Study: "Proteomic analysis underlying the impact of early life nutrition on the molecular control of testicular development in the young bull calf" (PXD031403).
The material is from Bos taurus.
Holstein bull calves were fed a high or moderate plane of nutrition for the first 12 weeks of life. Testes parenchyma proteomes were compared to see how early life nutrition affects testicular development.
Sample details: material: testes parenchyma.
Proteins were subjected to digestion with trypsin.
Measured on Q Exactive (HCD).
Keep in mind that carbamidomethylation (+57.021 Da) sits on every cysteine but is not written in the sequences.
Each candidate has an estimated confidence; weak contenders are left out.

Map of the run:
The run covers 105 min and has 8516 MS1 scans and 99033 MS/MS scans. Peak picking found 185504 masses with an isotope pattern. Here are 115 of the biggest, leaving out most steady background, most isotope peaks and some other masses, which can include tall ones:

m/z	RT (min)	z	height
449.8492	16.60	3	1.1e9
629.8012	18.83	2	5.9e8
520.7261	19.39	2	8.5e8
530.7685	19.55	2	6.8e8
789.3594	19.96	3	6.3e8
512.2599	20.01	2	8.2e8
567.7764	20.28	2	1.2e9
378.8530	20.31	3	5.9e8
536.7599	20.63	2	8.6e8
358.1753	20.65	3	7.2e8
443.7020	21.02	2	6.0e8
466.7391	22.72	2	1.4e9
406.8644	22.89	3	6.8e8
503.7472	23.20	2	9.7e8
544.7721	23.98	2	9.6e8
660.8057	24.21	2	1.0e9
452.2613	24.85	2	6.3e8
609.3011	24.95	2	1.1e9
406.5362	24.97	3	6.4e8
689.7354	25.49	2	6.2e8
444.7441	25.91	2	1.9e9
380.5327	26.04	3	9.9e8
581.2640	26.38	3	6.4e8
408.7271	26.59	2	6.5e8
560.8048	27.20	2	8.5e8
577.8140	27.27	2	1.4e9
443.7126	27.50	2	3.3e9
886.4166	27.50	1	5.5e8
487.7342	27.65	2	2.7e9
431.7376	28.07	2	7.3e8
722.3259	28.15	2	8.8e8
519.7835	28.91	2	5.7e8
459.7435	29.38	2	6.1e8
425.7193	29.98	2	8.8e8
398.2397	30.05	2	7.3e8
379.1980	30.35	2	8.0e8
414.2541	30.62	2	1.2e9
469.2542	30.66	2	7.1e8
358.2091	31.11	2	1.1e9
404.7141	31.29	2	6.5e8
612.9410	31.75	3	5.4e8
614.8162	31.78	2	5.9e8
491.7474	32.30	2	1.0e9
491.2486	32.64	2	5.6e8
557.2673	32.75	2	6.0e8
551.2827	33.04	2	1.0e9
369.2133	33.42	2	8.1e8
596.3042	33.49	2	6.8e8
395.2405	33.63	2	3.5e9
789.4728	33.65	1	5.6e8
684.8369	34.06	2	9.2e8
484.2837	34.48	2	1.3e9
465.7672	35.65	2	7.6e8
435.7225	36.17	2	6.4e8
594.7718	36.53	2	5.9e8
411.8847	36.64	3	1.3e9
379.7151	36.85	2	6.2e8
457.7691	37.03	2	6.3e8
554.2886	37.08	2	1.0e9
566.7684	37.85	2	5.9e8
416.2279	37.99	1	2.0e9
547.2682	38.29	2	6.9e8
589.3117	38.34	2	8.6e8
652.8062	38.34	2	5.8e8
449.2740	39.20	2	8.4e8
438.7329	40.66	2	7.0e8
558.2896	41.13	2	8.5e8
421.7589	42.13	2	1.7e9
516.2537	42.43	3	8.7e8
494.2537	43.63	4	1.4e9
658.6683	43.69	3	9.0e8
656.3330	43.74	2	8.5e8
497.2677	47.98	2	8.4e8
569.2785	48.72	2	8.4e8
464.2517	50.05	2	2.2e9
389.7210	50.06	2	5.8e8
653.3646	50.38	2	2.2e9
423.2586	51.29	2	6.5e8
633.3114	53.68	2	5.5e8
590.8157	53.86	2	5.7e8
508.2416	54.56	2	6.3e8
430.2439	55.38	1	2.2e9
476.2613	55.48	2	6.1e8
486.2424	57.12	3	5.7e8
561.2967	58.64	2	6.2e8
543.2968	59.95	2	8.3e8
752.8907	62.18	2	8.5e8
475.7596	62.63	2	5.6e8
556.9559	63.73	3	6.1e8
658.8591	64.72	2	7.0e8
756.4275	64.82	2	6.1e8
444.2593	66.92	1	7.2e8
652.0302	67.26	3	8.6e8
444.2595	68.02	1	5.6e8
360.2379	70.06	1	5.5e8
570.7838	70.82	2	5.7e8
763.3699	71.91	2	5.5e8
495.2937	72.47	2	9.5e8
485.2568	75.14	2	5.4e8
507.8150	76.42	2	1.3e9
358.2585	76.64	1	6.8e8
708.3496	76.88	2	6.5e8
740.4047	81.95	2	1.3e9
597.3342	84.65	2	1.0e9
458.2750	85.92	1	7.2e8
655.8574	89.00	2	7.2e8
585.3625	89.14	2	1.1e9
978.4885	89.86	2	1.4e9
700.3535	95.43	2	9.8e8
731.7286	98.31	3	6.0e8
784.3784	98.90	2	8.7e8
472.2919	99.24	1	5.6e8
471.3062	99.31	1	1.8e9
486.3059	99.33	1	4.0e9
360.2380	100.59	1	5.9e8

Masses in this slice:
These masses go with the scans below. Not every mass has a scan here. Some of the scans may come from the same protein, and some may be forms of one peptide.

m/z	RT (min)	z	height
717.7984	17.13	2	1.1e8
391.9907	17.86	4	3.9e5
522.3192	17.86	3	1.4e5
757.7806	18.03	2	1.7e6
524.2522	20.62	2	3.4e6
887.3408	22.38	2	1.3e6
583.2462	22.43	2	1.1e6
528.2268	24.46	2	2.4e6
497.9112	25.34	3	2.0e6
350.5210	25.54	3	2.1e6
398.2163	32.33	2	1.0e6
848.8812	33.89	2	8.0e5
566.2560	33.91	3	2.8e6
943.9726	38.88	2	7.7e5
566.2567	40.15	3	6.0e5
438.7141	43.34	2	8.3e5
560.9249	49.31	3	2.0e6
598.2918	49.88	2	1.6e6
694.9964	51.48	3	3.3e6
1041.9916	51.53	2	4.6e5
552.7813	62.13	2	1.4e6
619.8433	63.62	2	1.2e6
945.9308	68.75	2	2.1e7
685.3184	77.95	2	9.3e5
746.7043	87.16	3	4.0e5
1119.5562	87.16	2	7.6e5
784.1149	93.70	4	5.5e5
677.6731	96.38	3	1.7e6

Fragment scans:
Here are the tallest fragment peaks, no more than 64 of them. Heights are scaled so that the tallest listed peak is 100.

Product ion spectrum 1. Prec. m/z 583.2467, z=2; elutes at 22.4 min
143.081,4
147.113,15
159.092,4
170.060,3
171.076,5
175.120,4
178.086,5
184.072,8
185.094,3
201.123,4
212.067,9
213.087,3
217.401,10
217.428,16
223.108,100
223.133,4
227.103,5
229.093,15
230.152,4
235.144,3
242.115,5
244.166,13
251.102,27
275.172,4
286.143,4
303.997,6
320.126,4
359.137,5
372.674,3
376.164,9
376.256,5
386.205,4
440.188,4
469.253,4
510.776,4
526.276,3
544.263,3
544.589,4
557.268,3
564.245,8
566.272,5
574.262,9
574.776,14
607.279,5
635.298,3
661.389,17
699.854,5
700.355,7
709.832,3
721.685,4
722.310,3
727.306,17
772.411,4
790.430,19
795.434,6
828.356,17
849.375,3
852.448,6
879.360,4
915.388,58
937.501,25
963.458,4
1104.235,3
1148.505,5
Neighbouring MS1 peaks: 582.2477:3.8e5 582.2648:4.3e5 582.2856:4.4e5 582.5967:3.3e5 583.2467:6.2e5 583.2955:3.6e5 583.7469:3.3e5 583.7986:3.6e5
Explained peaks:
147.113	y(1)
223.108	a(2)
251.102	b(2)
275.172	y(2)
320.126	b(3)-H2O
386.205	y(3)-H2O
564.245	y(4)
727.306	y(5)
828.356	y(6)
915.388	y(7)
Plausible peptides:
- SYSTYCQ[+0.9840]QK | strong, 90%
- SYSTYCQQ[+0.9840]K | very weak, 5%
Same sequence; the site is what is uncertain.

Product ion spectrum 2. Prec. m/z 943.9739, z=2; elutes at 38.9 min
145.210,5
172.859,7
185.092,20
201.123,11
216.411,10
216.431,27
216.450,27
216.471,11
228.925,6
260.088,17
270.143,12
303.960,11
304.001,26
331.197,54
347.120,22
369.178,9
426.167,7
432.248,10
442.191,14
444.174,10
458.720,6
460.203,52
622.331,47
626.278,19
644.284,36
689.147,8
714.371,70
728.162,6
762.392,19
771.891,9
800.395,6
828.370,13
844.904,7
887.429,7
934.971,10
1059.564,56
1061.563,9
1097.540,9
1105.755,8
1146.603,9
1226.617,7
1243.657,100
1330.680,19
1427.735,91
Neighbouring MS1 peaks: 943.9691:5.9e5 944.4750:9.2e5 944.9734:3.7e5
Explained peaks:
185.092	internal PS
201.123	b(2)
260.088	internal SGD
270.143	b(3)-H2O
331.197	y(3)
347.120	internal SSGD
369.178	internal PSPS
432.248	y(4)
442.191	b(5)-H2O
460.203	b(5)
622.331	y(12)++
626.278	b(7)-H2O
644.284	b(7)
714.371	y(14)++
762.392	y(7)
771.891	y(15)++
800.395	y(16)++
828.370	b(9)
887.429	y(18)++
934.971	precursor-H2O++
1059.564	y(10)
1146.603	y(11)
1226.617	y(12)-NH3
1243.657	y(12)
1330.680	y(13)
1427.735	y(14)
Plausible peptides:
- LSSGDPSPSPSLTQTTPSK | very strong, 99%

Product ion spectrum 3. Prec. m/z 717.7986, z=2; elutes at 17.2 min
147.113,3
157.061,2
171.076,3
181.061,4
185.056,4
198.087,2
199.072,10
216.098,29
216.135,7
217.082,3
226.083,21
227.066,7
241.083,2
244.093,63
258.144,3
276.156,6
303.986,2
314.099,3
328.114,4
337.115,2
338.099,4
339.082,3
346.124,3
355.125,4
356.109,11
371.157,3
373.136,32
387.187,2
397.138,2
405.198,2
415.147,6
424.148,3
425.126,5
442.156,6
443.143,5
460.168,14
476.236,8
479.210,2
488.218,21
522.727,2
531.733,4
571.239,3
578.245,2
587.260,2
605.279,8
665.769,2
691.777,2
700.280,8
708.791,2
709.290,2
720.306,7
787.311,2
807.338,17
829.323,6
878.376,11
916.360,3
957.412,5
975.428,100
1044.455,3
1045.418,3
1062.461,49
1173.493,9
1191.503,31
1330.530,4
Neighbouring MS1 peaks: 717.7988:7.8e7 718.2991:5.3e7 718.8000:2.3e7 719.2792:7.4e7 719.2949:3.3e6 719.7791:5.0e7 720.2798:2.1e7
Explained peaks:
147.113	y(1)
199.072	internal ES-H2O
216.098	a(2)
217.082	internal ES
226.083	b(2)-H2O
227.066	b(2)-NH3
244.093	b(2)
258.144	y(2)-H2O
276.156	y(2)
328.114	internal EES-H2O
346.124	internal EES
355.125	b(3)-H2O
356.109	b(3)-NH3
371.157	internal PASD
373.136	b(3)
387.187	y(3)-H2O
405.198	y(3)
442.156	b(4)-H2O
443.143	b(4)-NH3
460.168	b(4)
476.236	y(4)
479.210	y(9)-H2O++
488.218	y(9)++
522.727	y(10)-H2O++
531.733	y(10)++
571.239	internal PASDEA
605.279	y(5)
708.791	precursor-H2O++
709.290	precursor-NH3++
720.306	y(6)
807.338	y(7)
878.376	y(8)
957.412	y(9)-H2O
975.428	y(9)
1044.455	y(10)-H2O
1062.461	y(10)
1173.493	y(11)-H2O
1191.503	y(11)
Plausible peptides:
- NEESPASDEAEEK | very strong, 99%

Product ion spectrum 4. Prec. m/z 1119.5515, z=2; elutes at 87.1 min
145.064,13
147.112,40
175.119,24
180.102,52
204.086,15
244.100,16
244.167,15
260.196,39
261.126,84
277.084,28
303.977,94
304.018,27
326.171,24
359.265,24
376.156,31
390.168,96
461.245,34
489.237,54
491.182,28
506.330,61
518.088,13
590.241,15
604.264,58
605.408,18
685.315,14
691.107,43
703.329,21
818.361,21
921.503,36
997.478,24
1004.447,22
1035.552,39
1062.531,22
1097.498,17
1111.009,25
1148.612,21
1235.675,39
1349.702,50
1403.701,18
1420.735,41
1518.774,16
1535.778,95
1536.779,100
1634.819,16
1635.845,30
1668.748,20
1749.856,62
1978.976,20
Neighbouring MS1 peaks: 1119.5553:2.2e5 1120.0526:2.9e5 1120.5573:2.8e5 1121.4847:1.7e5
Explained peaks:
147.112	y(1)
260.196	y(2)
261.126	b(2)
277.084	internal M[+15.9949]E
326.171	b(3)-CH4SO
359.265	y(3)
376.156	internal M[+15.9949]EV
390.168	b(3)
461.245	a(4)
489.237	b(4)
491.182	internal M[+15.9949]EVD
506.330	y(4)
604.264	b(5)
605.408	y(5)
685.315	b(6)-H2O
703.329	b(6)
818.361	b(7)
921.503	y(8)
1035.552	y(9)
1148.612	y(10)
1235.675	y(11)
1349.702	y(12)
1403.701	y(13)-NH3
1420.735	y(13)
1535.778	y(14)
1536.779	y(14) isotope
1634.819	y(15)
1749.856	y(16)
Plausible peptides:
- IM[+15.9949]EVDVDANSLNSNDVFVLK | very strong, 99%

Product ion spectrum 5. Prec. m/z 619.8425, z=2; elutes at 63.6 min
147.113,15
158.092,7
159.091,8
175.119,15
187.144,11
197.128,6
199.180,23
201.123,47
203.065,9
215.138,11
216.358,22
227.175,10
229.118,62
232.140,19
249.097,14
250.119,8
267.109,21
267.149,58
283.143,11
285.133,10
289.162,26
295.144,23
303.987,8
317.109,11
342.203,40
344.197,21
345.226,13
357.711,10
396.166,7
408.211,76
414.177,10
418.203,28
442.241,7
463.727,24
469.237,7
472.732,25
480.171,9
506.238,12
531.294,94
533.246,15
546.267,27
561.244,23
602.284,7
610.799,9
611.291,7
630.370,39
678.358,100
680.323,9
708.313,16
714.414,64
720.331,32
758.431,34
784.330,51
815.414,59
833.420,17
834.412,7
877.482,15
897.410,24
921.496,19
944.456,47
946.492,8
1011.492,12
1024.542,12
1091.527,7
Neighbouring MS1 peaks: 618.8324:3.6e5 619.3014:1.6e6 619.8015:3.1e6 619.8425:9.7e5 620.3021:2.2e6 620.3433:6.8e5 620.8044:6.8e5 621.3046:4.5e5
Explained peaks:
147.113	y(1)
187.144	a(2)
197.128	b(2)-H2O
215.138	b(2)
344.197	b(3)-H2O
357.711	y(7)++
714.414	y(7)
877.482	y(8)
1024.542	y(9)
Plausible peptides:
- LTFYPGSQVVK | strong, 90%

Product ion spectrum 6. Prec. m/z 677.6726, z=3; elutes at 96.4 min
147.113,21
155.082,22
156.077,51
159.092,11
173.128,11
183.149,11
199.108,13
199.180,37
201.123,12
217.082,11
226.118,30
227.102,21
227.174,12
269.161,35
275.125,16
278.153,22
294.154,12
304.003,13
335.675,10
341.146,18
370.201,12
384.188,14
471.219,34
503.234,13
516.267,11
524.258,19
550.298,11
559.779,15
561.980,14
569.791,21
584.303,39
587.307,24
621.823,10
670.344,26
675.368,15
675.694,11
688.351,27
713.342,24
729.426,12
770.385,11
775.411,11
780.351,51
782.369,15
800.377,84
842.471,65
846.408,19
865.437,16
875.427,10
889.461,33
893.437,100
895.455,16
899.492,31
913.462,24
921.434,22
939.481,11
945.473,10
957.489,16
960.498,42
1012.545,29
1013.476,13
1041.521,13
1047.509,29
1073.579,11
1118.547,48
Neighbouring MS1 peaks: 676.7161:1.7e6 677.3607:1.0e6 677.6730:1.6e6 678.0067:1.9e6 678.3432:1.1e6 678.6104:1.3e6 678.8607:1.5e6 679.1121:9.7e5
Explained peaks:
155.082	internal PG
156.077	y(1)
173.128	internal LS-CO
201.123	internal LS
217.082	internal SE
226.118	internal PGA
269.161	y(2)
384.188	y(3)
471.219	y(4)
524.258	b(10)++
550.298	b(5)
559.779	b(11)++
569.791	y(11)++
584.303	y(5)
713.342	y(6)
780.351	b(7)
782.369	y(7)-H2O
800.377	y(7)
865.437	a(8)
875.427	b(8)-H2O
893.437	b(8)
895.455	y(8)-H2O
913.462	y(8)
1041.521	y(10)
1047.509	b(10)
1118.547	b(11)
Plausible peptides:
- AVEHLDDLPGALSELSDLH | very strong, 99%

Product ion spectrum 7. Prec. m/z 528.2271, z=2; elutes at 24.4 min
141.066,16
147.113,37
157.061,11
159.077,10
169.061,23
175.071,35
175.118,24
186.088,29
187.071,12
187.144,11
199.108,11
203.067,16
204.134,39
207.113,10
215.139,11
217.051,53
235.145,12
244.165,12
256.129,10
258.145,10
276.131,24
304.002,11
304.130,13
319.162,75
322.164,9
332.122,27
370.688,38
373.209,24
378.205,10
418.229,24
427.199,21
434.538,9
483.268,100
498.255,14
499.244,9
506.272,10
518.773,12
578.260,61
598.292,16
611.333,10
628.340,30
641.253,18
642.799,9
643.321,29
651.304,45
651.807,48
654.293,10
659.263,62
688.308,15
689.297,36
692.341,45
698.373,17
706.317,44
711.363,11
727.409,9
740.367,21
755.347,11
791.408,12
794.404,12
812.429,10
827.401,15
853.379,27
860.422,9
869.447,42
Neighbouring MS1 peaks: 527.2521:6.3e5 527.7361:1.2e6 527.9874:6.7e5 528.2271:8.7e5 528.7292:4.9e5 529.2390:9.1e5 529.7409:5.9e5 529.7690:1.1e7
Explained peaks:
147.113	y(1)
175.071	a(2)
203.067	b(2)
204.134	y(2)
319.162	y(3)
332.122	b(3)-H2O
418.229	y(4)
427.199	y(7)++
578.260	y(5)
689.297	y(6)-NH3
706.317	y(6)
853.379	y(7)
Plausible peptides:
- DSFQCVN[+0.9840]GK | very strong, 99%

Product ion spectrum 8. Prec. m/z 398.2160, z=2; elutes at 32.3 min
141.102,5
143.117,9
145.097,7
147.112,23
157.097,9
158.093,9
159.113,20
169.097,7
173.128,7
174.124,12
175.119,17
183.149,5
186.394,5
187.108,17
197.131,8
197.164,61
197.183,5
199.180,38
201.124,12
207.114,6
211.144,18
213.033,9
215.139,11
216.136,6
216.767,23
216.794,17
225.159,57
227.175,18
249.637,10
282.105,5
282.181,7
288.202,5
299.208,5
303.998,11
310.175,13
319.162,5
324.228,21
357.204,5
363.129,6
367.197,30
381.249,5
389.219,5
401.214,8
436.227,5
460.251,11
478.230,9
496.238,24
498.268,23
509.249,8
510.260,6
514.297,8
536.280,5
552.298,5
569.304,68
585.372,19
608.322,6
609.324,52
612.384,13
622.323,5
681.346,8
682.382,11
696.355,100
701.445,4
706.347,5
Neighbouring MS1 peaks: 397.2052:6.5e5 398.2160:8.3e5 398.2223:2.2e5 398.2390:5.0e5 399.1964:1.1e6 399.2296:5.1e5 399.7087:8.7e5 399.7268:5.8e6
Explained peaks:
147.112	y(1)
159.113	a(2)
169.097	b(2)-H2O
187.108	b(2)
609.324	y(5)
696.355	y(6)
Plausible peptides:
- VSYDAIK | moderate, 75%
- anything else | very weak, 25%

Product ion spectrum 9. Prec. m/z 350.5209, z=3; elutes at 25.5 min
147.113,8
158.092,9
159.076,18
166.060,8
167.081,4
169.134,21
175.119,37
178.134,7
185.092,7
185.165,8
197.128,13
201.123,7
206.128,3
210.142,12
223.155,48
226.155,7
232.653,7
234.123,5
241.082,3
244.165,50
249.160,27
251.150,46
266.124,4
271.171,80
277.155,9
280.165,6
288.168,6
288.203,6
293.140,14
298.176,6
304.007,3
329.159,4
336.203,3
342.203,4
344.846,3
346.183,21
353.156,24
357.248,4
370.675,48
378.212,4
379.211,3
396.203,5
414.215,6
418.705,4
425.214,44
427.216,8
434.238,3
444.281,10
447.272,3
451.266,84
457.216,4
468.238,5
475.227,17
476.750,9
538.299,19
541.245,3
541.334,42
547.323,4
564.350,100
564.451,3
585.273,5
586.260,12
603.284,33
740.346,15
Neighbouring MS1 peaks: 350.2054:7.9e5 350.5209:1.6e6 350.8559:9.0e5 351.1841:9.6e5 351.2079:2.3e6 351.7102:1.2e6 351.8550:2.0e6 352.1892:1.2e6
Explained peaks:
158.092	y(1)-NH3
169.134	a(2)
175.119	y(1)
197.128	b(2)
288.168	b(5)++
293.140	y(5)-H2O++
329.159	y(3)-NH3
344.846	precursor-NH3+++
346.183	y(3)
370.675	y(6)++
379.211	internal IHQ
418.705	y(7)-NH3++
427.216	y(7)++
447.272	b(4)
457.216	y(4)-H2O
468.238	y(8)-NH3++
475.227	y(4)
476.750	y(8)++
585.273	y(5)-H2O
586.260	y(5)-NH3
603.284	y(5)
740.346	y(6)
Plausible peptides:
- PVIHQEGNR | very strong, 99%

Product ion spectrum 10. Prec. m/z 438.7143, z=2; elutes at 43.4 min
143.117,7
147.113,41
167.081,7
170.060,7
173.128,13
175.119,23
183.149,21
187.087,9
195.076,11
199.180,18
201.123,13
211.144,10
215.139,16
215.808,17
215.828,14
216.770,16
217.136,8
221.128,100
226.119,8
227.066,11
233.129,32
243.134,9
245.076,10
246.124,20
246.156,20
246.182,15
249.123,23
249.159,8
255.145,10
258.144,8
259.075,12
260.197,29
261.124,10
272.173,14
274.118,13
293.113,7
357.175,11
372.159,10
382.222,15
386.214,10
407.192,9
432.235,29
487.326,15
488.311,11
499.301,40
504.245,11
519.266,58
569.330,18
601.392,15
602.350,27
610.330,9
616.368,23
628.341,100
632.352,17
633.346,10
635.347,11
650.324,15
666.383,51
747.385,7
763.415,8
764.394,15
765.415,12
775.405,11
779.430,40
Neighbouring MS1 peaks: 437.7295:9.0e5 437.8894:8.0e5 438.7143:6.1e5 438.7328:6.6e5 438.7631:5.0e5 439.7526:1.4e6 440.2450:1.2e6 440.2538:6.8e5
Explained peaks:
175.119	y(1)
227.066	b(2)-H2O
245.076	b(2)
246.156	y(2)
432.235	y(3)
519.266	y(4)
632.352	y(5)
747.385	y(6)
Plausible peptides:
- EDLSWAR | strong, 90%

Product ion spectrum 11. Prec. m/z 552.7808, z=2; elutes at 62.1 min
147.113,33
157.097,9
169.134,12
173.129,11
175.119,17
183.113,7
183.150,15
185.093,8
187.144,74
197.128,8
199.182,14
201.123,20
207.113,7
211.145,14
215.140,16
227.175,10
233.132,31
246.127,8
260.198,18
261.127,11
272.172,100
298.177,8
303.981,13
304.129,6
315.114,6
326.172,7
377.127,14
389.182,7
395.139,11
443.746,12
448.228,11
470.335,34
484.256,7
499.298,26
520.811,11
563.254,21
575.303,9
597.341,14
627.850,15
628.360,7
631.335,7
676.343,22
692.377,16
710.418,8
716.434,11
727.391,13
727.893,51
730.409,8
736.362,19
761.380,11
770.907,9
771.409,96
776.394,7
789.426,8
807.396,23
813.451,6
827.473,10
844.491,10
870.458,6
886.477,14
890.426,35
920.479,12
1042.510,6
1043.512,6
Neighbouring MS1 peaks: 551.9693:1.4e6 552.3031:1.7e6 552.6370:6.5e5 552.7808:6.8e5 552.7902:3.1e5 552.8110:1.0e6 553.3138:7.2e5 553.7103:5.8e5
Explained peaks:
175.119	y(1)
207.113	a(2)
272.172	y(2)
377.127	b(3)-H2O
395.139	b(3)
484.256	y(4)
597.341	y(5)
710.418	y(6)
870.458	y(7)
Plausible peptides:
- FSCILPDPR | very strong, 99%

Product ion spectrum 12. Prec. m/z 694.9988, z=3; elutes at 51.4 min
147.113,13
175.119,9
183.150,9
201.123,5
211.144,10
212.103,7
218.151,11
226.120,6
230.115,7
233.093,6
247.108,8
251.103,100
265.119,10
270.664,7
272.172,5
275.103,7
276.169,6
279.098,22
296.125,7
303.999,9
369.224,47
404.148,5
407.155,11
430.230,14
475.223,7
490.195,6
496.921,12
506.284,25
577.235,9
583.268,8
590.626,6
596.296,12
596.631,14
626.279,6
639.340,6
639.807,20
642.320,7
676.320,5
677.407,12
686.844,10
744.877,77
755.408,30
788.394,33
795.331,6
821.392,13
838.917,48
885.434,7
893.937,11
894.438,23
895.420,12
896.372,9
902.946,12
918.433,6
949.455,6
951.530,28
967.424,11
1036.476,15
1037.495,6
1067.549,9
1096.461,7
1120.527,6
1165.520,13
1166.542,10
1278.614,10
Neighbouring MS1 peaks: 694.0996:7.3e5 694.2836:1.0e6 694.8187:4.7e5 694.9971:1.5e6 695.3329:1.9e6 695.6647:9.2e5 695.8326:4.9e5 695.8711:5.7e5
Explained peaks:
175.119	y(1)
183.150	internal PL-CO
211.144	internal PL
212.103	internal QT-H2O
230.115	internal QT
251.103	a(2)
272.172	y(2)
279.098	b(2)
369.224	y(3)
407.155	b(3)
475.223	y(8)++
490.195	b(4)-H2O
506.284	y(4)
583.268	y(10)++
639.807	y(11)++
744.877	y(13)++
788.394	y(14)++
821.392	y(7)
838.917	y(15)++
893.937	y(16)-H2O++
894.438	y(16)-NH3++
902.946	y(16)++
949.455	y(8)
1036.476	y(9)
1165.520	y(10)
1278.614	y(11)
Plausible peptides:
- DYQTSPLLESQAEDHPPR | very strong, 99%

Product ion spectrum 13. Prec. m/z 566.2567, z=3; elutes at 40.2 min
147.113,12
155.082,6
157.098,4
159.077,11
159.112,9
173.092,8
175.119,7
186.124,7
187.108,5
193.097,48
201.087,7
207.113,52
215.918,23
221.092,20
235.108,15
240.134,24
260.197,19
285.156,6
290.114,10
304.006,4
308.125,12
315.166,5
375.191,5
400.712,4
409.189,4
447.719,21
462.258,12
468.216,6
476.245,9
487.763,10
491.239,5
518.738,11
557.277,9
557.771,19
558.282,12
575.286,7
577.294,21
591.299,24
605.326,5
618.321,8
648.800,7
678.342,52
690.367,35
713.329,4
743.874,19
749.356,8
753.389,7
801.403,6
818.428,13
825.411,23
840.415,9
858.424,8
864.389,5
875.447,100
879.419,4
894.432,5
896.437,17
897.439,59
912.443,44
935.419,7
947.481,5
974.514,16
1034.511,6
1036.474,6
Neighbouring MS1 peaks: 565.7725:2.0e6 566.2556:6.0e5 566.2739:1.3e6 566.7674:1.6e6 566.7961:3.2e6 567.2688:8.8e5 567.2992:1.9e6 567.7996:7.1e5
Explained peaks:
147.113	y(1)
173.092	a(2)
201.087	b(2)
468.216	y(8)++
518.738	y(9)++
575.286	y(10)++
618.321	y(5)
648.800	y(11)++
713.329	y(12)++
749.356	y(6)
864.389	y(7)
935.419	y(8)
1036.474	y(9)
Plausible peptides:
- EAAEM[+15.9949]LTADMDAERK | strong, 90%
Likely interfering peptide: ASVGQVESDLK [z=2] - b(2) 159.077, y(2) 260.197, b(4) 315.166, y(4) 462.258, y(5) 591.299, y(6) 690.367, y(7) 818.428, y(8) 875.447, y(9) 974.514

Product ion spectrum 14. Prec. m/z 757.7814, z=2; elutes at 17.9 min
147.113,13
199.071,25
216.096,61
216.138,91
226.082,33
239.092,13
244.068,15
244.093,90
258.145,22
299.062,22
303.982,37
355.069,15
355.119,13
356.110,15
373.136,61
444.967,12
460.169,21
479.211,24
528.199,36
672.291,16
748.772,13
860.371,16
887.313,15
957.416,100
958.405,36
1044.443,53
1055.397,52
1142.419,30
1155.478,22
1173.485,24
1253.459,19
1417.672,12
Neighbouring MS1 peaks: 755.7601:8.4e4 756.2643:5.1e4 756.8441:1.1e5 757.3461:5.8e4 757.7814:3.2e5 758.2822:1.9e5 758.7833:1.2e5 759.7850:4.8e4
Relative to scan 3, this peptide measures about 79.97 Da heavier. Recurring here: that scan's b(2), b(3), b(4) and y(1). Moved by the same mass, divided by the ion's charge: that scan's y(7) to 887.313, y(9) to 1055.397, y(9)++ to 528.199, y(10) to 1142.419.
Explained peaks:
147.113	y(1)
216.096	a(2)
226.082	b(2)-H2O
244.093	b(2)
258.145	y(2)-H2O
355.119	b(3)-H2O
356.110	b(3)-NH3
373.136	b(3)
460.169	b(4)
479.211	y(9)-H3PO4++
528.199	y(9)++
748.772	precursor-H2O++
860.371	y(8)-H3PO4
887.313	y(7)
957.416	y(9)-H3PO4
1044.443	y(10)-H3PO4
1055.397	y(9)
1142.419	y(10)
1173.485	y(11)-H3PO4
1253.459	y(11)-H2O
Plausible peptides:
- NEESPAS[+79.9663]DEAEEK | moderate, 70%
- anything else | very weak, 30%

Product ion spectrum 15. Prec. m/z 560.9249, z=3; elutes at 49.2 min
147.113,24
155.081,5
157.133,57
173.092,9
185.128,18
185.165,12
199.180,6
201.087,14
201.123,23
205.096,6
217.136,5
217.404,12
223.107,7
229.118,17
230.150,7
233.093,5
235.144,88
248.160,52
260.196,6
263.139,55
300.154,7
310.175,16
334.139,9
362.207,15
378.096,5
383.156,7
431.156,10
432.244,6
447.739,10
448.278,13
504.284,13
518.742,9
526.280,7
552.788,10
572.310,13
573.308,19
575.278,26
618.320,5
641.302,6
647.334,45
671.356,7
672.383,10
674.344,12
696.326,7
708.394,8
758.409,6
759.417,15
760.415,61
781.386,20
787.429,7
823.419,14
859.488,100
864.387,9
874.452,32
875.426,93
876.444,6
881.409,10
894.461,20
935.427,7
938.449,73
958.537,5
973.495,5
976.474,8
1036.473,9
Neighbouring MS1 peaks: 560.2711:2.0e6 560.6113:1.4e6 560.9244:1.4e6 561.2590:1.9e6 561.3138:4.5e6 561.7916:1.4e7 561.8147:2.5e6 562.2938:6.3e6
Relative to scan 13, the neutral mass is about 16.00 Da lighter. The peaks in common include that scan's b(2), y(1), y(5), y(7), y(8), y(9), y(9)++ and y(10)++.
Explained peaks:
147.113	y(1)
173.092	a(2)
201.087	b(2)
383.156	b(4)-H2O
518.742	y(9)++
575.278	y(10)++
618.320	y(5)
696.326	y(12)-H2O++
864.387	y(7)
935.427	y(8)
1036.473	y(9)
Plausible peptides:
- EAAEMLTADMDAERK | strong, 90%
Likely interfering peptide: FGELVAEEAR [z=2] - b(2) 205.096, b(3) 334.139, y(6) 674.344, y(7) 787.429, y(9) 973.495

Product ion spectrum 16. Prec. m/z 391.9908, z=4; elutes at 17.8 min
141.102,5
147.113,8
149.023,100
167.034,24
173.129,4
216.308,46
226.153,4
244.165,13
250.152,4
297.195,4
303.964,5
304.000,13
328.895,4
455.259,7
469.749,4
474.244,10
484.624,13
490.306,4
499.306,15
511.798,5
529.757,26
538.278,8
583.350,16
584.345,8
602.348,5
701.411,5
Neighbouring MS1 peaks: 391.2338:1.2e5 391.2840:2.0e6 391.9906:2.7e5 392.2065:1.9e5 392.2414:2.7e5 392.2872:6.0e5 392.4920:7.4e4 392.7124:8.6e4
Explained peaks:
147.113	y(1)
173.129	a(2)
226.153	y(2)-H2O
244.165	y(2)
484.624	y(14)+++
490.306	y(9)-H2O++
499.306	y(9)++
583.350	y(11)++
584.345	y(5)-H2O
602.348	y(5)
701.411	y(6)
Plausible peptides:
- LSAKPAPAKVETKPK | very strong, 99%

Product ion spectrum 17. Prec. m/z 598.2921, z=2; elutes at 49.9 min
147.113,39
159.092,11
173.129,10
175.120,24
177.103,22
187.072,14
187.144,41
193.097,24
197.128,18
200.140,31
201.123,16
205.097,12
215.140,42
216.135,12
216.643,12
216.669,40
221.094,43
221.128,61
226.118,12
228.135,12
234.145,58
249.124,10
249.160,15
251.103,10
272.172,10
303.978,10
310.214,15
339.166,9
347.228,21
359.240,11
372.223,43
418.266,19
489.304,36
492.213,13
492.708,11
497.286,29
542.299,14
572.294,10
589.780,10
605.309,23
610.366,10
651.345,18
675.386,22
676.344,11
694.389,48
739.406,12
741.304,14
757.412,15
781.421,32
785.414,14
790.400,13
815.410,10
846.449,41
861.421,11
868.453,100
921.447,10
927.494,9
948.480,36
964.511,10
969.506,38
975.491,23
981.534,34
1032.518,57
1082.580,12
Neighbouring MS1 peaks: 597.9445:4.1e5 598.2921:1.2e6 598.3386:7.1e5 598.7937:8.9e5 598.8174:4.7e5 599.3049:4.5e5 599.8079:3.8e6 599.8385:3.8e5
Explained peaks:
147.113	y(1)
159.092	W immonium
193.097	a(2)
216.135	y(2)-H2O
221.094	b(2)
234.145	y(2)
347.228	y(3)
418.266	y(4)
489.304	y(5)
589.780	precursor-NH3++
675.386	y(6)
846.449	y(8)
975.491	y(9)
1032.518	y(10)
Plausible peptides:
- YGEGNWAAISK | very strong, 99%
Likely interfering peptide: NLTEELPQPR [z=2] - y(1) 175.120, b(2) 228.135, y(2) 272.172, y(4) 497.286, y(5) 610.366, y(6) 739.406, y(7) 868.453, y(8) 969.506, y(9) 1082.580

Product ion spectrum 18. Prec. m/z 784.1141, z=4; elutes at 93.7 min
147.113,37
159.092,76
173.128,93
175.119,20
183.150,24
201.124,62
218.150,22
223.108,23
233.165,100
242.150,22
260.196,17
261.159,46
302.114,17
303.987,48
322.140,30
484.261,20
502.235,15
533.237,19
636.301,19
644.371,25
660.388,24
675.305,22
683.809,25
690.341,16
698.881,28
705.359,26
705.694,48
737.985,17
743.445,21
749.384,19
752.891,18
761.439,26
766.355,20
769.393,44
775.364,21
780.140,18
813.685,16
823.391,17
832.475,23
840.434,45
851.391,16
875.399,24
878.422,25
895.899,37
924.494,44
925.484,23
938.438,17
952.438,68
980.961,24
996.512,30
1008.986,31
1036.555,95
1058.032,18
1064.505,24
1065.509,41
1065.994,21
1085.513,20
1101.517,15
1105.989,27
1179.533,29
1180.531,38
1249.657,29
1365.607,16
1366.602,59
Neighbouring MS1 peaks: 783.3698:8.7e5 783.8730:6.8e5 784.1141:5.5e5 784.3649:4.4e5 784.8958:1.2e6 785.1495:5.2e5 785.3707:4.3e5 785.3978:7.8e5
Explained peaks:
175.119	y(1)
233.165	a(2)
261.159	b(2)
484.261	y(4)
769.393	y(7)
813.685	y(23)+++
840.434	y(8)
851.391	y(24)+++
1085.513	y(10)
1105.989	y(21)++
Plausible peptides:
- FLSYALIDPSHEGTAEGMENMADAVTHAR | strong, 90%

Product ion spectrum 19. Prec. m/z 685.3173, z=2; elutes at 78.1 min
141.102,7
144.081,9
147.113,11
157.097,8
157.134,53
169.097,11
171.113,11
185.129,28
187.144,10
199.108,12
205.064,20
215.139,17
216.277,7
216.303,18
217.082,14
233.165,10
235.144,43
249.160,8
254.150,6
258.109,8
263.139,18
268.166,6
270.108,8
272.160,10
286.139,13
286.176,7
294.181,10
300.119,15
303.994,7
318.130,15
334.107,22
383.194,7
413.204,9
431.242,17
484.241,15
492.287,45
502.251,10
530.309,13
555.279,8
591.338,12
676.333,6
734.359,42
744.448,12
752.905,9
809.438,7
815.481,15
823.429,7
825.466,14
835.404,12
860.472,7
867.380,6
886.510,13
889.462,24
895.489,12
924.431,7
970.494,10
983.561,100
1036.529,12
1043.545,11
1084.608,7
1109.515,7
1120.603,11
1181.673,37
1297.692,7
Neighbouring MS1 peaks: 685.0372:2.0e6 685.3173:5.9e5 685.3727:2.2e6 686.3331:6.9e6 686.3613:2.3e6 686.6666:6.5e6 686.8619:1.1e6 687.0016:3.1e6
Explained peaks:
147.113	y(1)
205.064	b(2)
270.108	b(3)-CH4SO
334.107	b(3)
825.466	y(7)-CH4SO
889.462	y(7)
1036.529	y(8)
Plausible peptides:
- M[+15.9949]GEFPWQM[+15.9949]AIK | strong, 90%

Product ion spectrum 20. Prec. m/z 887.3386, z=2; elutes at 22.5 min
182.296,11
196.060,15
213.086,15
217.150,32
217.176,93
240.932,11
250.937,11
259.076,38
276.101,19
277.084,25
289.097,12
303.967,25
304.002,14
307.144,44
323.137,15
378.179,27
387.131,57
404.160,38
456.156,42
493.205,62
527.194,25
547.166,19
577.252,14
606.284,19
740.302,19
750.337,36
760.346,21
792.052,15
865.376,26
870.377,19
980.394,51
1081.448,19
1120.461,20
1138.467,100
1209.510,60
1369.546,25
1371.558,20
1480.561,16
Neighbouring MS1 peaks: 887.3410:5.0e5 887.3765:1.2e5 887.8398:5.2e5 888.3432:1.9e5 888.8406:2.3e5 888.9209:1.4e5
Explained peaks:
213.086	b(2)-CH4SO
259.076	b(2)-H2O
276.101	internal M[+15.9949]Q
277.084	b(2)
289.097	internal QC
307.144	y(2)
378.179	y(3)
387.131	b(3)-H2O
493.205	y(4)
547.166	b(4)-H2O
606.284	y(5)
740.302	y(14)-H2O++
750.337	y(7)
865.376	y(8)
980.394	y(9)
1081.448	y(10)
1120.461	y(11)-H2O
1138.467	y(11)
1209.510	y(12)
1369.546	y(13)
1480.561	y(14)-NH3
Plausible peptides:
- EM[+15.9949]QCAGTDDGSIDACK | very strong, 99%

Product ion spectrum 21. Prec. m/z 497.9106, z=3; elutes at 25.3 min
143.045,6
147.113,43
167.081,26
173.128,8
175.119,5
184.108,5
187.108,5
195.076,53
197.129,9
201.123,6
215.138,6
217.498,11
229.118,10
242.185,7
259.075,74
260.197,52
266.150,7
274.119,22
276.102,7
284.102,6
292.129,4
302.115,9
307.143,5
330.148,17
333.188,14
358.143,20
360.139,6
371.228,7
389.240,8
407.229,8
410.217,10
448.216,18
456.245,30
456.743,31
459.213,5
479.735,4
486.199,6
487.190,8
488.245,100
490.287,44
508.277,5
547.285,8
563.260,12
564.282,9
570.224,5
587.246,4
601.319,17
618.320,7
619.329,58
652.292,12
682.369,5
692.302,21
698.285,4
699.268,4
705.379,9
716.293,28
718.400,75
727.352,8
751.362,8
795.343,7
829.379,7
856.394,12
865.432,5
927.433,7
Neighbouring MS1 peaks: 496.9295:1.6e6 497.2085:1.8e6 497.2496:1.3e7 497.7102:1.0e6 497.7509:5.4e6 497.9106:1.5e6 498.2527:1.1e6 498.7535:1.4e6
Explained peaks:
175.119	y(1)
333.188	y(3)
410.217	b(4)-H2O
448.216	y(4)
547.285	y(5)
618.320	y(6)
727.352	b(7)-H2O
856.394	b(8)-H2O
927.433	b(9)-H2O
Plausible peptides:
- EAARPGYEAVDGTR | strong, 90%
Likely interfering peptide: QM[+15.9949]VETELK [z=2] - y(1) 147.113, y(2) 260.197, b(2) 276.102, y(3) 389.240, y(4) 490.287, y(5) 619.329, y(6) 718.400, y(7) 865.432

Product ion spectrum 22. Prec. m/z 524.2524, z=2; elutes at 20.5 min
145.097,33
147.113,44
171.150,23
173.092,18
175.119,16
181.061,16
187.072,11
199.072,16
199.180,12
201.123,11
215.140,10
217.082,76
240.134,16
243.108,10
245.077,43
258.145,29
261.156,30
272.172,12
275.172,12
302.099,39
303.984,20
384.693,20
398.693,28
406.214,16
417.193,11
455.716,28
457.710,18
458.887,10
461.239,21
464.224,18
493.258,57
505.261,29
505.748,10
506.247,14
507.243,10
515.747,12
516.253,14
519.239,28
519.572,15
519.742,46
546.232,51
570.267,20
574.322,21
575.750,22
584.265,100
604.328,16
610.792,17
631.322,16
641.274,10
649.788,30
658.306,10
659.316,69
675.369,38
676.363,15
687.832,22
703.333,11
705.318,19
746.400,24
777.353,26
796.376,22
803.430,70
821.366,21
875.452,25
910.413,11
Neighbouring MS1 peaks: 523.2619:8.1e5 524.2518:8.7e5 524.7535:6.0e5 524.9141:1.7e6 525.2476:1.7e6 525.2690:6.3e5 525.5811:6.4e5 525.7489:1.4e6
Explained peaks:
147.113	y(1)
217.082	a(2)
245.077	b(2)
261.156	y(2)
302.099	b(3)
461.239	y(4)
574.322	y(5)
658.306	b(7)
675.369	y(6)
746.400	y(7)
803.430	y(8)
Plausible peptides:
- DEGATLAENK | very strong, 99%
Likely interfering peptide: RMEELHNQEMQK [z=3] - y(2) 275.172, y(3) 406.214, b(3) 417.193, b(4) 546.232, b(5) 659.316, y(6) 777.353, b(6) 796.376

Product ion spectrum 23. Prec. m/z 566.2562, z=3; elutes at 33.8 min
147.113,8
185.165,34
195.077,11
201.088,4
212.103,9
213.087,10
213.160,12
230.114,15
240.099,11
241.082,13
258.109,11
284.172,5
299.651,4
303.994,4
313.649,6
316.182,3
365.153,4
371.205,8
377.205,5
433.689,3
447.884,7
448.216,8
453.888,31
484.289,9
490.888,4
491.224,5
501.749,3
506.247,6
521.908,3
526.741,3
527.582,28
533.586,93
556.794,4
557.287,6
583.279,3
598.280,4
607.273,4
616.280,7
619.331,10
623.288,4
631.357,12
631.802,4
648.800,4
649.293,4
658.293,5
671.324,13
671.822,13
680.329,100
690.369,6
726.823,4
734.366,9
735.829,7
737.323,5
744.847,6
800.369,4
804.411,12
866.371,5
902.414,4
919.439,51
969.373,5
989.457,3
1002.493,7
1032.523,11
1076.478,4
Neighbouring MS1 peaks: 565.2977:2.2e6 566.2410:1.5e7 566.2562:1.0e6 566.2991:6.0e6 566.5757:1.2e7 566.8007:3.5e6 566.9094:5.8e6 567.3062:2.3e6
The same precursor as scan 13, but 6 min earlier. A modification may sit on another residue here, which would move the fragments between the two sites. The peaks in common include that scan's b(2), y(1) and y(11)++.
Explained peaks:
147.113	y(1)
201.088	b(2)
526.741	y(9)++
583.279	y(10)++
648.800	y(11)++
Plausible peptides:
- EAAEMLTADM[+15.9949]DAERK | strong, 90%
Likely interfering peptide: VLDNAIETEK [z=2] - b(2) 213.160, y(3) 377.205, y(4) 506.247, y(5) 619.331, y(6) 690.369, y(7) 804.411, y(8) 919.439, y(9) 1032.523

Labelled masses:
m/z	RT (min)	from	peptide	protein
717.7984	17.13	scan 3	NEESPASDEAEEK	HMGN1
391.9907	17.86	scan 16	LSAKPAPAKVETKPK	HMGN1
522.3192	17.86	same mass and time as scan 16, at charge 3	LSAKPAPAKVETKPK	HMGN1
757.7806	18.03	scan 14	NEESPAS[+79.9663]DEAEEK (uncertain)	HMGN1, if the peptide is right
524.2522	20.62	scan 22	DEGATLAENK	TTC33
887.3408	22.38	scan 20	EM[+15.9949]QCAGTDDGSIDACK	CFI
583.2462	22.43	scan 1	SYSTYCQ[+0.9840]QK (site uncertain)	CFI
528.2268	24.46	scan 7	DSFQCVN[+0.9840]GK	CFI
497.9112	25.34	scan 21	EAARPGYEAVDGTR	GBF1
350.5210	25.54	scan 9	PVIHQEGNR	AIP
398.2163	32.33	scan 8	VSYDAIK (uncertain)	ARSK, if the peptide is right
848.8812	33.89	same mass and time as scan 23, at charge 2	EAAEMLTADM[+15.9949]DAERK	CFI
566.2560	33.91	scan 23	EAAEMLTADM[+15.9949]DAERK	CFI
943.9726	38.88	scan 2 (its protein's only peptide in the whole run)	LSSGDPSPSPSLTQTTPSK	EYA3 (rests on one peptide)
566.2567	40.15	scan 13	EAAEM[+15.9949]LTADMDAERK	CFI
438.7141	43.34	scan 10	EDLSWAR	TTC33
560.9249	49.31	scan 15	EAAEMLTADMDAERK	CFI
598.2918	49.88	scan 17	YGEGNWAAISK	TERF2
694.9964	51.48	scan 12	DYQTSPLLESQAEDHPPR	SCIN
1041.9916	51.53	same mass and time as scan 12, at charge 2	DYQTSPLLESQAEDHPPR	SCIN
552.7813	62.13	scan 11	FSCILPDPR	GBF1
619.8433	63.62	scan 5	LTFYPGSQVVK	ARSK
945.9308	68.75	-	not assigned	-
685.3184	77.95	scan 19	M[+15.9949]GEFPWQM[+15.9949]AIK	CFI
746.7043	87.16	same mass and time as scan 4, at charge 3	IM[+15.9949]EVDVDANSLNSNDVFVLK	SCIN
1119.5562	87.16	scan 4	IM[+15.9949]EVDVDANSLNSNDVFVLK	SCIN
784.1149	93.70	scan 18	FLSYALIDPSHEGTAEGMENMADAVTHAR	GBF1
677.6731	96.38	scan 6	AVEHLDDLPGALSELSDLH	HBA (or a close relative)

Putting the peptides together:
- Scans 1, 7, 13, 15, 19, 20 and 23: 5 peptides of Complement factor I (CFI, A0A3Q1MIF4). These scans cover residues 120-128, 260-268, 338-352, 384-394 and 542-557 of its 618 residues.
- Scans 3 and 16: 2 peptides of Non-histone chromosomal protein HMG-14 (HMGN1, P02316). These scans cover residues 24-38 and 84-96 of its 101 residues. Scan 14 may belong here too.
- Scans 4 and 12: 2 peptides of Scinderin (SCIN, Q28046). These scans cover residues 525-544 and 598-615 of its 715 residues.
- Scans 10 and 22: 2 peptides of Tetratricopeptide repeat domain 33 (TTC33, A0ABI0P5Q1). These scans cover residues 64-73 and 166-172 of its 262 residues.
- Scans 11, 18 and 21: 3 peptides of Golgi brefeldin A resistant guanine nucleotide exchange factor 1 (GBF1, A0ABI0NXB0). These scans cover residues 108-136, 648-661 and 724-732 of its 1898 residues.